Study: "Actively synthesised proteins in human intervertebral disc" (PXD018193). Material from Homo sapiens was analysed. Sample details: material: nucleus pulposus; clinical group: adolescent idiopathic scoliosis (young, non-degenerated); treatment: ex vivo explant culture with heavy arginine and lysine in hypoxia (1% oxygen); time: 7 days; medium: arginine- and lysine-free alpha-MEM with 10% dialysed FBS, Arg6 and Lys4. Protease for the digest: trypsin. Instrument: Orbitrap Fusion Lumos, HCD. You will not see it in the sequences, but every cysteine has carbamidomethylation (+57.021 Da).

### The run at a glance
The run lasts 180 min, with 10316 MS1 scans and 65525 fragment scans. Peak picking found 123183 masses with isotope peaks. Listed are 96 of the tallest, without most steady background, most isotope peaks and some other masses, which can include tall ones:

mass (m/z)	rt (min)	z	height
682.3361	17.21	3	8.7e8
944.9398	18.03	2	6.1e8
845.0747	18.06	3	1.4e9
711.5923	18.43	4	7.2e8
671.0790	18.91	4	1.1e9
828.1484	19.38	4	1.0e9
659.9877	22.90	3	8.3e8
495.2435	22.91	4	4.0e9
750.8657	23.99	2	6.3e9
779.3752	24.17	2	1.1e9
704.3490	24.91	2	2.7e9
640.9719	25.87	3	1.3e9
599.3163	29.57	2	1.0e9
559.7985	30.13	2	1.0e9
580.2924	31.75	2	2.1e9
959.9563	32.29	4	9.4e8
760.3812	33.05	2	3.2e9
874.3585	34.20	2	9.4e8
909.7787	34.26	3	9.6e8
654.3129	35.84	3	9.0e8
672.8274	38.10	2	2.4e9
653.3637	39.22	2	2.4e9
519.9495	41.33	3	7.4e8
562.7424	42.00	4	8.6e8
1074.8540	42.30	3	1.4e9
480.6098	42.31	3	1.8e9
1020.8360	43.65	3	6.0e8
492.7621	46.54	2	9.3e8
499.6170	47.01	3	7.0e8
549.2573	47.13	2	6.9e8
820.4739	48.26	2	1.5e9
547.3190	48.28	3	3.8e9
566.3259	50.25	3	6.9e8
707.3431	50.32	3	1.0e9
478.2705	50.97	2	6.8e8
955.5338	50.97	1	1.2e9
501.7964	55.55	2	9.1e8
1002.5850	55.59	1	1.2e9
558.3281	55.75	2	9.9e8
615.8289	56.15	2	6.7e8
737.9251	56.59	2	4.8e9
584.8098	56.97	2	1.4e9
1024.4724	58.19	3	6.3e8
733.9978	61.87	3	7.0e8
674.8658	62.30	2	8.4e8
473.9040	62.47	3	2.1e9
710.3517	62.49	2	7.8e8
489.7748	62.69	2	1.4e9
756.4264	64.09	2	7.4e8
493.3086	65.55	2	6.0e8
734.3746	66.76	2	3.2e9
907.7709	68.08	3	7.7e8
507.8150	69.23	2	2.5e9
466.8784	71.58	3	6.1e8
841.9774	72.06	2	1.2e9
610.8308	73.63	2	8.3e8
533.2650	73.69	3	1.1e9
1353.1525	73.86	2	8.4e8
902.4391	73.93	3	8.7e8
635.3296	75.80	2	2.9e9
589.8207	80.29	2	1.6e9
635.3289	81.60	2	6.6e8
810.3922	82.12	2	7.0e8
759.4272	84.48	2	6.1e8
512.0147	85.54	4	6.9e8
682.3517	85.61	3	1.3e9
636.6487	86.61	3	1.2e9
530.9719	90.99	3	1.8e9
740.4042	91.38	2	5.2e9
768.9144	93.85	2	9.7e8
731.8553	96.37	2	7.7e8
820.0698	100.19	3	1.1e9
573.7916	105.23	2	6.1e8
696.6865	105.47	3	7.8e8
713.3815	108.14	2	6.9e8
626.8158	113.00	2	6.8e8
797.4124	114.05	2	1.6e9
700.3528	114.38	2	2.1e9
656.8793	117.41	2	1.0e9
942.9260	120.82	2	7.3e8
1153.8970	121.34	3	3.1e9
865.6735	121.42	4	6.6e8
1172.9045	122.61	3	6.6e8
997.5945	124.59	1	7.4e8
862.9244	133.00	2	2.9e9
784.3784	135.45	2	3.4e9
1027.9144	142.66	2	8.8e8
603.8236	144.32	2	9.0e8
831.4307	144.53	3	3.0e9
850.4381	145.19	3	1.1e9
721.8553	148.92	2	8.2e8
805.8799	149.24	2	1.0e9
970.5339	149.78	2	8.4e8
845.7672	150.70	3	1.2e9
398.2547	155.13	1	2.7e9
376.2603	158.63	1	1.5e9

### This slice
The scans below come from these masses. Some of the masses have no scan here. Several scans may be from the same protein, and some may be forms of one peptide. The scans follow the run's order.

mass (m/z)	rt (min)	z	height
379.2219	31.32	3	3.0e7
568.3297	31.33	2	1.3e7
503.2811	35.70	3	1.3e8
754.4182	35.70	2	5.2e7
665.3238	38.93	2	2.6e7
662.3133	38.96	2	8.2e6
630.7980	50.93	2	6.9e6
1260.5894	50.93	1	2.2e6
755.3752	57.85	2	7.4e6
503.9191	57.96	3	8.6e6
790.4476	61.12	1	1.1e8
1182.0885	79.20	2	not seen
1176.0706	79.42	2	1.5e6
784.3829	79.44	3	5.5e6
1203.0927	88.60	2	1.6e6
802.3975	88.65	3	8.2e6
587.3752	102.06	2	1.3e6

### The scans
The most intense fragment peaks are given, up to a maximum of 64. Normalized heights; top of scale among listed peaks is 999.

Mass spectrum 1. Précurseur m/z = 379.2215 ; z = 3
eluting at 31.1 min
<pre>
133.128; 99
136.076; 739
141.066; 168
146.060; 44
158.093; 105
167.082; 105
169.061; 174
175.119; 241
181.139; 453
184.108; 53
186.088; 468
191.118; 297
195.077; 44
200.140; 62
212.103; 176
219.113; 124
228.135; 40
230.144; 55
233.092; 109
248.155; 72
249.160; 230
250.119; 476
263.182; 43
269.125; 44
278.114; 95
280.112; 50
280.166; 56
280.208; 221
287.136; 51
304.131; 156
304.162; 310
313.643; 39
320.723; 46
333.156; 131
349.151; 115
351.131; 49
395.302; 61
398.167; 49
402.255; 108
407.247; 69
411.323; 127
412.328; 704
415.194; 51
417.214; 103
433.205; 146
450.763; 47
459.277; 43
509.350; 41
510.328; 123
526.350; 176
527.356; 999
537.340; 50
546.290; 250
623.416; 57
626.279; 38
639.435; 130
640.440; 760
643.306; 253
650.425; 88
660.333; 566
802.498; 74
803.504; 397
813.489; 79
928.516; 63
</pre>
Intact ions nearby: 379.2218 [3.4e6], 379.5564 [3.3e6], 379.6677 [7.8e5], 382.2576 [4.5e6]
Interpreted peaks:
mz,ion
181.139,y1 +R(+6)
280.208,y2 +V
412.328,y3 +K(+4)
527.356,y4 +D
640.440,y5 +I
320.723,y5 2+
803.504,y6 +Y
402.255,y6 2+
459.277,y7 2+ +N
219.113,b2 +FA
333.156,b3 +N
263.182,y2-NH3
395.302,y3-NH3
509.350,y4-H2O
510.328,y4-NH3
623.416,y5-NH3
450.763,y7-NH3 2+
191.118,a2
158.093,int. AN-CO
186.088,int. AN
248.155,int. DK(+4)
250.119,int. NY-CO
278.114,int. NY
349.151,int. ANY
136.076,imm Y
Ranked matches:
#1 FANYIDK(+4)VR(+6) [near certain, 99%]

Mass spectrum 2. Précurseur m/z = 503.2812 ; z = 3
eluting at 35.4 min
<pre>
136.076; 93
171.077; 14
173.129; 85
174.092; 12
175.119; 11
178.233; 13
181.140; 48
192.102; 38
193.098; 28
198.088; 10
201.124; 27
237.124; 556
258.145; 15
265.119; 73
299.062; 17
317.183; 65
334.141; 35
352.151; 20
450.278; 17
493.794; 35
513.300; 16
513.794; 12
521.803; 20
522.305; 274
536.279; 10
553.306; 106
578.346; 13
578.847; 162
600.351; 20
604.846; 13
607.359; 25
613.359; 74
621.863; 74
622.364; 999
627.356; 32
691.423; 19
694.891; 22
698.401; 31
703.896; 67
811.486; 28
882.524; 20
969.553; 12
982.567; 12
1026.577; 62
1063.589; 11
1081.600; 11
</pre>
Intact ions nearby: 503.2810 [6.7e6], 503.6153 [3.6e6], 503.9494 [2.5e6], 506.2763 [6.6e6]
Interpreted peaks:
mz,ion
181.140,y1 +R(+6)
553.306,y5
450.278,y8 2+ +ALR(+6)
493.794,y9 2+ +S
522.305,y10 2+ +G
578.847,y11 2+ +L
622.364,y12 2+ +S
703.896,y13 2+ +Y
265.119,b2 +TY
352.151,b3 +S
536.279,y5-NH3
698.401,y6-NH3
811.486,y7-NH3
882.524,y8-NH3
969.553,y9-NH3
1026.577,y10-NH3
513.300,y10-H2O 2+
513.794,y10-NH3 2+
613.359,y12-H2O 2+
694.891,y13-H2O 2+
334.141,b3-H2O
237.124,a2
173.129,int. SL-CO
201.124,int. SL
258.145,int. SLG
136.076,imm Y
Ranked matches:
#1 TYSLGSALR(+6)PSTSR(+6) [near certain, 99%]

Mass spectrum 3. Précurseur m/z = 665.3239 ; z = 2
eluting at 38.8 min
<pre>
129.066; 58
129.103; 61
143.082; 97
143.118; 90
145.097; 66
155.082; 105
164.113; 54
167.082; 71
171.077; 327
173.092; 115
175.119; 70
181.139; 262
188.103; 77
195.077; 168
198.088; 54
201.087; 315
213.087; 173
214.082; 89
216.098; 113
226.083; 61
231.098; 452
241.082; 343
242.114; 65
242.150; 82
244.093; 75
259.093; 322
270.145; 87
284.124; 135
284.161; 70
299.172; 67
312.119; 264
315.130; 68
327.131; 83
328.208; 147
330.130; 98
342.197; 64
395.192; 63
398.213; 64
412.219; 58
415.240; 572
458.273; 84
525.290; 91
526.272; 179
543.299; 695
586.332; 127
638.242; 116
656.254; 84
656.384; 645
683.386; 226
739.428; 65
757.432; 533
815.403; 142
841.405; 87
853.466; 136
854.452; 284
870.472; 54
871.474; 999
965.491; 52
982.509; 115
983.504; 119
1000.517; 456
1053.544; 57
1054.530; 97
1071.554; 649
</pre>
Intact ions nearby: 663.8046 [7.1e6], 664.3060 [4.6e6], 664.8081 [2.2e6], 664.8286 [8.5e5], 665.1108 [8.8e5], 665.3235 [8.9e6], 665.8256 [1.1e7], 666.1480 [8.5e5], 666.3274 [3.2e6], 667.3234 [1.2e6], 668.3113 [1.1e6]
Interpreted peaks:
mz,ion
181.139,y1 +R(+6)
328.208,y2 +F
415.240,y3 +S
543.299,y4 +Q
656.384,y5 +L
757.432,y6 +T
871.474,y7 +N
1000.517,y8 +E
1071.554,y9 +A
259.093,b2 +EE
330.130,b3 +A
164.113,y1-NH3
398.213,y3-NH3
525.290,y4-H2O
526.272,y4-NH3
739.428,y6-H2O
853.466,y7-H2O
854.452,y7-NH3
982.509,y8-H2O
1053.544,y9-H2O
1054.530,y9-NH3
241.082,b2-H2O
312.119,b3-H2O
656.254,b6-H2O
231.098,a2
173.092,int. EA-CO
188.103,int. NT-CO
198.088,int. NT-H2O
201.087,int. EA
216.098,int. NT
226.083,int. EN-H2O
242.150,int. LQ
244.093,int. EN
315.130,int. AEN
983.504,y8-H2O iso1
Ranked matches:
#1 EEAENTLQSFR(+6) [near certain, 99%]

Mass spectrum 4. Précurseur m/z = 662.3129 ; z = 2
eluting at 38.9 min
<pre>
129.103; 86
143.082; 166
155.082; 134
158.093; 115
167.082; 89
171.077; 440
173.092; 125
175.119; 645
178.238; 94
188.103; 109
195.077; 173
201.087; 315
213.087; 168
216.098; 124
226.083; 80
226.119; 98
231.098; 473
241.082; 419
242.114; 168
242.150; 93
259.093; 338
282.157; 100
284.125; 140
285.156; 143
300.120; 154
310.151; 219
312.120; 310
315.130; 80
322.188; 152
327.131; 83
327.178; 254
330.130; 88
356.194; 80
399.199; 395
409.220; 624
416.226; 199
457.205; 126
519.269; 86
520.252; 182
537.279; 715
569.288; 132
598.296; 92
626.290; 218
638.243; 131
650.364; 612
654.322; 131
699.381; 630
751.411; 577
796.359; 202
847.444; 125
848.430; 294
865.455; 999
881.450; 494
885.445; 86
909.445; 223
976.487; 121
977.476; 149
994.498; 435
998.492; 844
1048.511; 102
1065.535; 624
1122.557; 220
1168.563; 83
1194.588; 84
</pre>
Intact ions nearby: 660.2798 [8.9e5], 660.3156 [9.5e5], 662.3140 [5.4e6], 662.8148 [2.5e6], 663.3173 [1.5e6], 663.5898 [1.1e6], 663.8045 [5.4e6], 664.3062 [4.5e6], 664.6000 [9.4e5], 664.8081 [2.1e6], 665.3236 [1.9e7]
Compared with scan 3, this peptide measures about 6.02 Da lighter. Recurring here: scan 3's b2 and b3. Moved by the same mass: scan 3's y1 to 175.119, y2 to 322.188, y3 to 409.220, y4 to 537.279, y5 to 650.364.
Interpreted peaks:
mz,ion
175.119,y1 +R
322.188,y2 +F
409.220,y3 +S
537.279,y4 +Q
650.364,y5 +L
751.411,y6 +T
865.455,y7 +N
994.498,y8 +E
1065.535,y9 +A
1194.588,y10 +E
259.093,b2 +EE
330.130,b3 +A
158.093,y1-NH3
519.269,y4-H2O
520.252,y4-NH3
847.444,y7-H2O
848.430,y7-NH3
976.487,y8-H2O
977.476,y8-NH3
1048.511,y9-NH3
241.082,b2-H2O
312.120,b3-H2O
231.098,a2
173.092,int. EA-CO
188.103,int. NT-CO
201.087,int. EA
216.098,int. NT
242.150,int. LQ
315.130,int. AEN
Ranked matches:
#1 EEAENTLQSFR [near certain, 99%]

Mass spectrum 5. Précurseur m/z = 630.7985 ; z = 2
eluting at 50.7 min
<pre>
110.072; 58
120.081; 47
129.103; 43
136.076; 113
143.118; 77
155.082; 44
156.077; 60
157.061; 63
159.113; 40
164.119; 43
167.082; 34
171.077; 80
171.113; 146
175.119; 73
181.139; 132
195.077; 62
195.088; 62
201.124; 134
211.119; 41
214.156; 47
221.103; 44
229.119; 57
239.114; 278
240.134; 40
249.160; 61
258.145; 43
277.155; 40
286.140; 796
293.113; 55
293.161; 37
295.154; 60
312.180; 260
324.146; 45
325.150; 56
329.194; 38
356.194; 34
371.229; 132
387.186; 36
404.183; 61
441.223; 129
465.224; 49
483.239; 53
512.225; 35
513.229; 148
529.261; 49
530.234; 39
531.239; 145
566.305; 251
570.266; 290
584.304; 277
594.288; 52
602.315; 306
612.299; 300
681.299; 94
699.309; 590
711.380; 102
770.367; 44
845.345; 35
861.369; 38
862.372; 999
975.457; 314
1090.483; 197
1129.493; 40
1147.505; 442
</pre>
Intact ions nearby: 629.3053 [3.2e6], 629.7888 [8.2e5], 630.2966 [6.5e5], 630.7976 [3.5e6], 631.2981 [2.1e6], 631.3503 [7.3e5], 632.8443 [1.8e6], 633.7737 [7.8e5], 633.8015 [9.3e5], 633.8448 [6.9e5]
Interpreted peaks:
mz,ion
181.139,y1 +R(+6)
312.180,y2 +M
441.223,y3 +E
570.266,y4 +E
699.309,y5 +E
862.372,y6 +Y
975.457,y7 +L
1090.483,y8 +D
1147.505,y9 +G
171.113,b2 +LG
286.140,b3 +D
295.154,y2-NH3
681.299,y5-H2O
845.345,y6-NH3
1129.493,y9-H2O
143.118,a2
258.145,a3
201.124,int. DL-CO
229.119,int. DL
249.160,int. LY-CO
277.155,int. LY
293.113,int. YE
136.076,imm Y
Ranked matches:
#1 LGDLYEEEMR(+6) [near certain, 99%]

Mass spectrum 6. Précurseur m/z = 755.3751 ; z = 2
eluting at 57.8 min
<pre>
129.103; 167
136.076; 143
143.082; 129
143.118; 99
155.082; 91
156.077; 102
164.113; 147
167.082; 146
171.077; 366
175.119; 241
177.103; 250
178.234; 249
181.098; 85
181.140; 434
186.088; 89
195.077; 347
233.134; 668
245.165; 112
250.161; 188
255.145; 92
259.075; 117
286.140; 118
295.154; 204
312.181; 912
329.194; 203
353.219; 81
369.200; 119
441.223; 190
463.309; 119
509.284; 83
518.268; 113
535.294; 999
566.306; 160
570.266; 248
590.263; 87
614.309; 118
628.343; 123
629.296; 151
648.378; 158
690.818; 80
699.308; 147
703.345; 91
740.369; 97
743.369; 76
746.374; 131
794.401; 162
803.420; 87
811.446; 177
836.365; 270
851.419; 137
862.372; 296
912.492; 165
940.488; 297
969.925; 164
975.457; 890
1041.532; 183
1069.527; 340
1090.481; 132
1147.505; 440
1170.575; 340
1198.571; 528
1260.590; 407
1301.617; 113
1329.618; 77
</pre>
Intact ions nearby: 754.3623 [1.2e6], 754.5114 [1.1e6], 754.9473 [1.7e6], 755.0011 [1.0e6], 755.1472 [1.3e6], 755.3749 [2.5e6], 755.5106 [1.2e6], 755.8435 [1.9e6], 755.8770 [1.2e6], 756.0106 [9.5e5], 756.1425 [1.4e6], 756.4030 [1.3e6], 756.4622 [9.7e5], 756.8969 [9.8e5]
Against scan 5, the neutral mass is about 249.15 Da heavier. Shared peaks include that scan's y2, y3, y4, y5, y6, y7, y8 and y9. Moved by the same mass: that scan's b3 to 535.294 (b5 here).
Interpreted peaks:
mz,ion
181.140,y1 +R(+6)
312.181,y2 +M
441.223,y3 +E
570.266,y4 +E
699.308,y5 +E
862.372,y6 +Y
975.457,y7 +L
1090.481,y8 +D
1147.505,y9 +G
1260.590,y10 +L
250.161,b2 +SR(+6)
535.294,b5 +LGD
648.378,b6 +L
811.446,b7 +Y
940.488,b8 +E
1069.527,b9 +E
1198.571,b10 +E
1329.618,b11 +M
164.113,y1-NH3
295.154,y2-NH3
703.345,y11-NH3 2+
233.134,b2-NH3
518.268,b5-NH3
912.492,a8
1041.532,a9
1170.575,a10
1301.617,a11
746.374,p-H2O 2+
286.140,int. LGD
136.076,imm Y
Ranked matches:
#1 SR(+6)LGDLYEEEMR(+6) [near certain, 99%]

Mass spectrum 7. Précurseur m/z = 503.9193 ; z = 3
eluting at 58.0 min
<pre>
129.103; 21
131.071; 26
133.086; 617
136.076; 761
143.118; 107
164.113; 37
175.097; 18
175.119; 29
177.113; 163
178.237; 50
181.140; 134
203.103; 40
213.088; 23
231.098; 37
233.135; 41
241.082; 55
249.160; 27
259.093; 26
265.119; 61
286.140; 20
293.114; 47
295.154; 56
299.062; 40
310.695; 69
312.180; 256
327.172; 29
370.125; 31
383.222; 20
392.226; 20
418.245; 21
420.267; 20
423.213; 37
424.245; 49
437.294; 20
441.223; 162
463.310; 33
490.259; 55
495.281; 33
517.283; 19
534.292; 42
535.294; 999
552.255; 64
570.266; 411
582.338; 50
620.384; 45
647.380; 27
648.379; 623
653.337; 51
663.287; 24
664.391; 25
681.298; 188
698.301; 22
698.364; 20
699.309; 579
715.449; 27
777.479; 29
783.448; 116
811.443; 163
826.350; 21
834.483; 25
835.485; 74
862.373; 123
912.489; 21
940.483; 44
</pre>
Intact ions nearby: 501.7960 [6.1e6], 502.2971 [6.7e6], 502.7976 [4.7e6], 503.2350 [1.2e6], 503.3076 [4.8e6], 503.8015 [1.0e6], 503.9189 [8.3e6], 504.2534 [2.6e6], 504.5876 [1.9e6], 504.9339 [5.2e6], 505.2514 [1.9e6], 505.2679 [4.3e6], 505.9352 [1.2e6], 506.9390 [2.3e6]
The same neutral mass as scan 6, in a different charge state and at about the same time. The peaks in common include that scan's b7, b8, y1, y2, y3, y4, y5 and y6.
Interpreted peaks:
mz,ion
181.140,y1 +R(+6)
312.180,y2 +M
441.223,y3 +E
570.266,y4 +E
699.309,y5 +E
862.373,y6 +Y
420.267,b4
535.294,b5 +D
648.379,b6 +L
811.443,b7 +Y
940.483,b8 +E
164.113,y1-NH3
295.154,y2-NH3
423.213,y3-H2O
552.255,y4-H2O
681.298,y5-H2O
233.135,b2-NH3
517.283,b5-H2O
620.384,a6
783.448,a7
912.489,a8
231.098,int. EE-CO
241.082,int. EE-H2O
259.093,int. EE
265.119,int. YE-CO
286.140,int. LGD
293.114,int. YE
136.076,imm Y
Ranked matches:
#1 SR(+6)LGDLYEEEMR(+6) [near certain, 99%]

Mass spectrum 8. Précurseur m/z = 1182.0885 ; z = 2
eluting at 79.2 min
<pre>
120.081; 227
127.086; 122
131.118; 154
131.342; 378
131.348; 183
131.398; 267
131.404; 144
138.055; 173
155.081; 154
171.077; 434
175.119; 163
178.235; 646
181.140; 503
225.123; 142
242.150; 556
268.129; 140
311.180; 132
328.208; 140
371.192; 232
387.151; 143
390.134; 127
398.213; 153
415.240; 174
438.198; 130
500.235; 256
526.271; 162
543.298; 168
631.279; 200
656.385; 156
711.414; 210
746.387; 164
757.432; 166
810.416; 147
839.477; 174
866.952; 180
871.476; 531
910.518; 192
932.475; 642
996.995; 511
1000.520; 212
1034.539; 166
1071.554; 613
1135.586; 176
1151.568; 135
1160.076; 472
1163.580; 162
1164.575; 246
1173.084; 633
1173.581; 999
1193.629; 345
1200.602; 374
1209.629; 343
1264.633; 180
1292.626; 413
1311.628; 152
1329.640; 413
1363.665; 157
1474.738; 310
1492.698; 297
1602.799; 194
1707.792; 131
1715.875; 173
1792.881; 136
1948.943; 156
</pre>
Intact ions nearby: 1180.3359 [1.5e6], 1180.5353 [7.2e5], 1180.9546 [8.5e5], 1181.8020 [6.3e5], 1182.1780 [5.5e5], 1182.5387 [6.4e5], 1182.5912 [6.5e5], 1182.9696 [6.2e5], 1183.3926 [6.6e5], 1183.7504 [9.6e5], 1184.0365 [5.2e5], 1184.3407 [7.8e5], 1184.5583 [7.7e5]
Against scan 3, this peptide measures about 1033.53 Da heavier. Shared peaks include that scan's y2, y3, y4, y5, y6, y7, y8 and y9. Moved by the same mass: scan 3's b2 to 1292.626 (b10 here), b3 to 1363.665 (b11 here).
Interpreted peaks:
mz,ion
181.140,y1 +R(+6)
328.208,y2 +F
415.240,y3 +S
543.298,y4 +Q
656.385,y5 +L
757.432,y6 +T
871.476,y7 +N
1000.520,y8 +E
1071.554,y9 +A
1200.602,y10 +E
1329.640,y11 +E
746.387,y12 2+ +R(+6)
810.416,y13 2+ +Q
866.952,y14 2+ +L
932.475,y15 2+ +M
996.995,y16 2+ +E
242.150,b2 +LQ
371.192,b3 +E
500.235,b4 +E
631.279,b5 +M
1034.539,b8 +LQR(+6)
1163.580,b9 +E
1292.626,b10 +E
1363.665,b11 +A
1492.698,b12 +E
1707.792,b14 +NT
1948.943,b16 +LQ
311.180,y2-NH3
398.213,y3-NH3
526.271,y4-NH3
1311.628,y11-H2O
1474.738,y12-NH3
1602.799,y13-NH3
1715.875,y14-NH3
225.123,b2-NH3
1135.586,a9
1264.633,a10
1173.084,p-H2O 2+
1173.581,p-NH3 2+
387.151,int. QEE
390.134,int. EEM
120.081,imm F
Ranked matches:
#1 LQEEMLQR(+6)EEAENTLQSFR(+6) [near certain, 99%]

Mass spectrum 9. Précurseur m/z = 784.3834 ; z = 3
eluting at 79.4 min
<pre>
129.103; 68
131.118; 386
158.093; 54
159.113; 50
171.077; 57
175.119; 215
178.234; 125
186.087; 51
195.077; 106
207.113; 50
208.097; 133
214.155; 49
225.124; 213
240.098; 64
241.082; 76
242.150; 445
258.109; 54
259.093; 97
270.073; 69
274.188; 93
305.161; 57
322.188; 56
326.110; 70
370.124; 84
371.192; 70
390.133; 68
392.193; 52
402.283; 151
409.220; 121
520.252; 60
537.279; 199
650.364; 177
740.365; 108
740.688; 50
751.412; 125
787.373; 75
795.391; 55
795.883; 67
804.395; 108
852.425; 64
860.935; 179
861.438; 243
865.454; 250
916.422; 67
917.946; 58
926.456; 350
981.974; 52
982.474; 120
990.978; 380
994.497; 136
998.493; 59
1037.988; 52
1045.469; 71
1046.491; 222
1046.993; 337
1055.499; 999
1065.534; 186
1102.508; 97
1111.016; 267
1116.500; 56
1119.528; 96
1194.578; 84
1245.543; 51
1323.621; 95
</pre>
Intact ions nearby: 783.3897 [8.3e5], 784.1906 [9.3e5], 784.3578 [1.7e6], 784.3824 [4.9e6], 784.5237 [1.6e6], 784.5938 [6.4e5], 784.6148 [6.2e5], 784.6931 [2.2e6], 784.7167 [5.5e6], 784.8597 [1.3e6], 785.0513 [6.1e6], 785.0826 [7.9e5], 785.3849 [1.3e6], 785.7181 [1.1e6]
Against scan 8, this peptide measures about 12.03 Da lighter. The peaks in common include scan 8's b2 and b3. Shifted by that mass, divided by the ion's charge: scan 8's y12 2+ to 740.365, y13 2+ to 804.395, y14 2+ to 860.935, y15 2+ to 926.456, y16 2+ to 990.978.
Interpreted peaks:
mz,ion
175.119,y1 +R
322.188,y2 +F
409.220,y3 +S
537.279,y4 +Q
650.364,y5 +L
751.412,y6 +T
865.454,y7 +N
994.497,y8 +E
1065.534,y9 +A
1194.578,y10 +E
1323.621,y11 +E
740.365,y12 2+ +R
804.395,y13 2+ +Q
860.935,y14 2+ +L
926.456,y15 2+ +M
990.978,y16 2+ +E
1055.499,y17 2+ +E
1119.528,y18 2+ +Q
242.150,b2 +LQ
371.192,b3 +E
158.093,y1-NH3
305.161,y2-NH3
392.193,y3-NH3
520.252,y4-NH3
795.391,y13-H2O 2+
795.883,y13-NH3 2+
852.425,y14-NH3 2+
917.946,y15-NH3 2+
981.974,y16-H2O 2+
1046.491,y17-H2O 2+
1046.993,y17-NH3 2+
1111.016,y18-NH3 2+
225.124,b2-NH3
214.155,a2
240.098,int. QE-H2O
241.082,int. EE-H2O
258.109,int. QE
259.093,int. EE
390.133,int. EEM
861.438,y14 2+ iso1
982.474,y16-H2O 2+ iso1
Ranked matches:
#1 LQEEMLQREEAENTLQSFR [near certain, 99%]

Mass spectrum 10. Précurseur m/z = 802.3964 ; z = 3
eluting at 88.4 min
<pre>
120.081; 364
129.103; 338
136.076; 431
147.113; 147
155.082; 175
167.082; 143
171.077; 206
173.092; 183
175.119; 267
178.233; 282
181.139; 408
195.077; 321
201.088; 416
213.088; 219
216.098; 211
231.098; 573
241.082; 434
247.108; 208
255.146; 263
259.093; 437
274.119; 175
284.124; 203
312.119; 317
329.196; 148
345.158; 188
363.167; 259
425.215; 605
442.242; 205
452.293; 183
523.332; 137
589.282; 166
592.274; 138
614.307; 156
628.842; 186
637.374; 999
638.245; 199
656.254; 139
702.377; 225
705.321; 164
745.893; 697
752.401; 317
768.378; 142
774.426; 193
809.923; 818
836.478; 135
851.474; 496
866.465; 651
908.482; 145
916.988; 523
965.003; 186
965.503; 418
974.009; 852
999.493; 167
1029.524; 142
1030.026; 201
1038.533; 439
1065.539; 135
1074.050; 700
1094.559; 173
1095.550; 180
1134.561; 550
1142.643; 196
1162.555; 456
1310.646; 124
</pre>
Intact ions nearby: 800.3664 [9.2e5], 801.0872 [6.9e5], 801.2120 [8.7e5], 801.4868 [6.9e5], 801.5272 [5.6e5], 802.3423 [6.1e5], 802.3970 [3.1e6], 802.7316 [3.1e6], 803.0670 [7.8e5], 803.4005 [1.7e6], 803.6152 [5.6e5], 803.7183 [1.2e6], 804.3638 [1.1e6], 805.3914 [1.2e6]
Interpreted peaks:
mz,ion
181.139,y1 +R(+6)
452.293,y4 +SLA
523.332,y5 +A
637.374,y6 +N
752.401,y7 +D
851.474,y8 +V
1094.559,y10 +QD
628.842,y11 2+ +R(+6)
702.377,y12 2+ +F
745.893,y13 2+ +S
809.923,y14 2+ +Q
866.465,y15 2+ +L
916.988,y16 2+ +T
974.009,y17 2+ +N
1038.533,y18 2+ +E
1074.050,y19 2+ +A
259.093,b2 +EE
908.482,y16-NH3 2+
965.003,y17-H2O 2+
965.503,y17-NH3 2+
1029.524,y18-H2O 2+
1030.026,y18-NH3 2+
1065.539,y19-NH3 2+
241.082,b2-H2O
312.119,b3-H2O
656.254,b6-H2O
231.098,a2
173.092,int. EA-CO
201.088,int. EA
216.098,int. NT
345.158,int. QSF-H2O
363.167,int. QSF
120.081,imm F
Ranked matches:
#1 EEAENTLQSFR(+6)QDVDNASLAR(+6) [near certain, 99%]

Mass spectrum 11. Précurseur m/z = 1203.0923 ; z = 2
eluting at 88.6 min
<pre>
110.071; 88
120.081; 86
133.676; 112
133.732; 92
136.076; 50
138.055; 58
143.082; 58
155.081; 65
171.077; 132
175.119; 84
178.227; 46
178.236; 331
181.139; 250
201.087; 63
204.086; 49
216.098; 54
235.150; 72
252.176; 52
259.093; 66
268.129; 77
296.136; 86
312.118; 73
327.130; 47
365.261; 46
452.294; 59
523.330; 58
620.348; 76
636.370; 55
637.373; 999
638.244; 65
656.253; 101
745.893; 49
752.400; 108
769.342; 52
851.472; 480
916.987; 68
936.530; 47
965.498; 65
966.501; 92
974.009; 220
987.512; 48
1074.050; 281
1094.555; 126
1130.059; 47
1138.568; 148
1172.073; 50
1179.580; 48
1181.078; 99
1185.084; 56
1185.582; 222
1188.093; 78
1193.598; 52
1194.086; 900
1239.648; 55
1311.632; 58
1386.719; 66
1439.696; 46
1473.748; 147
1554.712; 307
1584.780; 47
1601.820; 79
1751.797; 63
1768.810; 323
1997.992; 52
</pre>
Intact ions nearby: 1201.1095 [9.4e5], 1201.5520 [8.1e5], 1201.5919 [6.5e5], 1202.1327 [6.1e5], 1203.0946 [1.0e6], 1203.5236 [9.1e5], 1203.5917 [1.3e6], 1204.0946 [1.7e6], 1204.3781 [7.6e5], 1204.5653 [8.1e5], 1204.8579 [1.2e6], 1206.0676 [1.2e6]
Same neutral mass as scan 10, at another charge and at about the same time. Recurring here: scan 10's y6, y7, y8, y10, y13 2+, y16 2+, y17 2+ and y19 2+.
Interpreted peaks:
mz,ion
181.139,y1 +R(+6)
252.176,y2 +A
365.261,y3 +L
452.294,y4 +S
523.330,y5 +A
637.373,y6 +N
752.400,y7 +D
851.472,y8 +V
966.501,y9 +D
1094.555,y10 +Q
745.893,y13 2+ +SFR(+6)
916.987,y16 2+ +TLQ
974.009,y17 2+ +N
1074.050,y19 2+ +AE
1138.568,y20 2+ +E
259.093,b2 +EE
1311.632,b11
1439.696,b12 +Q
1554.712,b13 +D
1768.810,b15 +VD
235.150,y2-NH3
620.348,y6-NH3
1239.648,y11-NH3
1386.719,y12-NH3
1473.748,y13-NH3
1601.820,y14-NH3
965.498,y17-NH3 2+
1130.059,y20-NH3 2+
312.118,b3-H2O
656.253,b6-H2O
769.342,b7-H2O
1751.797,b15-NH3
1194.086,p-H2O 2+
201.087,int. EA
216.098,int. NT
120.081,imm F
Ranked matches:
#1 EEAENTLQSFR(+6)QDVDNASLAR(+6) [near certain, 99%]

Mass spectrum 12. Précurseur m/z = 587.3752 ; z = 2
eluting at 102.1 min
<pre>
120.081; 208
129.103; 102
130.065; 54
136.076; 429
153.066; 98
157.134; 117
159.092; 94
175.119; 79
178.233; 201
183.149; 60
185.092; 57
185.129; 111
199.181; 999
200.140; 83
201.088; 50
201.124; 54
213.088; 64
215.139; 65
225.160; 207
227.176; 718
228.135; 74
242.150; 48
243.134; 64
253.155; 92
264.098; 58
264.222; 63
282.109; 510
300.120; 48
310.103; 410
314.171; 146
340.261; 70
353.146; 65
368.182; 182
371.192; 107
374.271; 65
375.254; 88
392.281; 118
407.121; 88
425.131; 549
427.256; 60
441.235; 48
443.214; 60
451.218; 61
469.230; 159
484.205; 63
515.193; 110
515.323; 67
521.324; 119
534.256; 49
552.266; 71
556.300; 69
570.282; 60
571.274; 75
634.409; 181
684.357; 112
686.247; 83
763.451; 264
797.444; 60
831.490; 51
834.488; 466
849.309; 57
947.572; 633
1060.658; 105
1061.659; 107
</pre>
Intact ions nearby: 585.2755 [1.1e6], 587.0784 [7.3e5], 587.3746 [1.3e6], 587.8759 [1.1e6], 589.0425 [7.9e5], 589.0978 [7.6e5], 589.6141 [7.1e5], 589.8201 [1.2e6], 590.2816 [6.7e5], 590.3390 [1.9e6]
Interpreted peaks:
mz,ion
264.222,y2 +LK(+4)
392.281,y3 +Q
521.324,y4 +E
634.409,y5 +L
763.451,y6 +E
834.488,y7 +A
947.572,y8 +L
1060.658,y9 +L
227.176,b2 +IL
340.261,b3 +L
374.271,y3-H2O
375.254,y3-NH3
199.181,a2
314.171,int. LAE
371.192,int. LEQ
427.256,int. LLAE
443.214,int. AELE
1061.659,y9 iso1
Ranked matches:
#1 ILLAELEQLK(+4) [near certain, 99%]

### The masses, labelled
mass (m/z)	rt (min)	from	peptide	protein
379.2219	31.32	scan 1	FANYIDK(+4)VR(+6)	VIM
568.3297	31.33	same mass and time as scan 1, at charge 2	FANYIDK(+4)VR(+6)	VIM
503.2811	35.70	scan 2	TYSLGSALR(+6)PSTSR(+6)	VIM
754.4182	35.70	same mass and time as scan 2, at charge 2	TYSLGSALR(+6)PSTSR(+6)	VIM
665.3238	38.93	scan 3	EEAENTLQSFR(+6)	VIM
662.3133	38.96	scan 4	EEAENTLQSFR	VIM
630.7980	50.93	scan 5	LGDLYEEEMR(+6)	VIM
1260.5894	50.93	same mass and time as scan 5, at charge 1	LGDLYEEEMR(+6)	VIM
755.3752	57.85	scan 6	SR(+6)LGDLYEEEMR(+6)	VIM
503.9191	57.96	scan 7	SR(+6)LGDLYEEEMR(+6)	VIM
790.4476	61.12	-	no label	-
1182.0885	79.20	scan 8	LQEEMLQR(+6)EEAENTLQSFR(+6)	VIM
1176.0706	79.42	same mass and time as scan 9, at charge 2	LQEEMLQREEAENTLQSFR	VIM
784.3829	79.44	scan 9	LQEEMLQREEAENTLQSFR	VIM
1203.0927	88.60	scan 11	EEAENTLQSFR(+6)QDVDNASLAR(+6)	VIM
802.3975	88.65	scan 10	EEAENTLQSFR(+6)QDVDNASLAR(+6)	VIM
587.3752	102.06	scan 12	ILLAELEQLK(+4)	VIM

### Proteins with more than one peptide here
- Scans 1, 2, 3, 4, 5, 6, 7, 8, 9, 10, 11 and 12: 8 peptides of Vimentin (VIM, P08670). These scans cover residues 37-50, 114-122, 130-139, 144-155 and 189-217 of its 466 residues.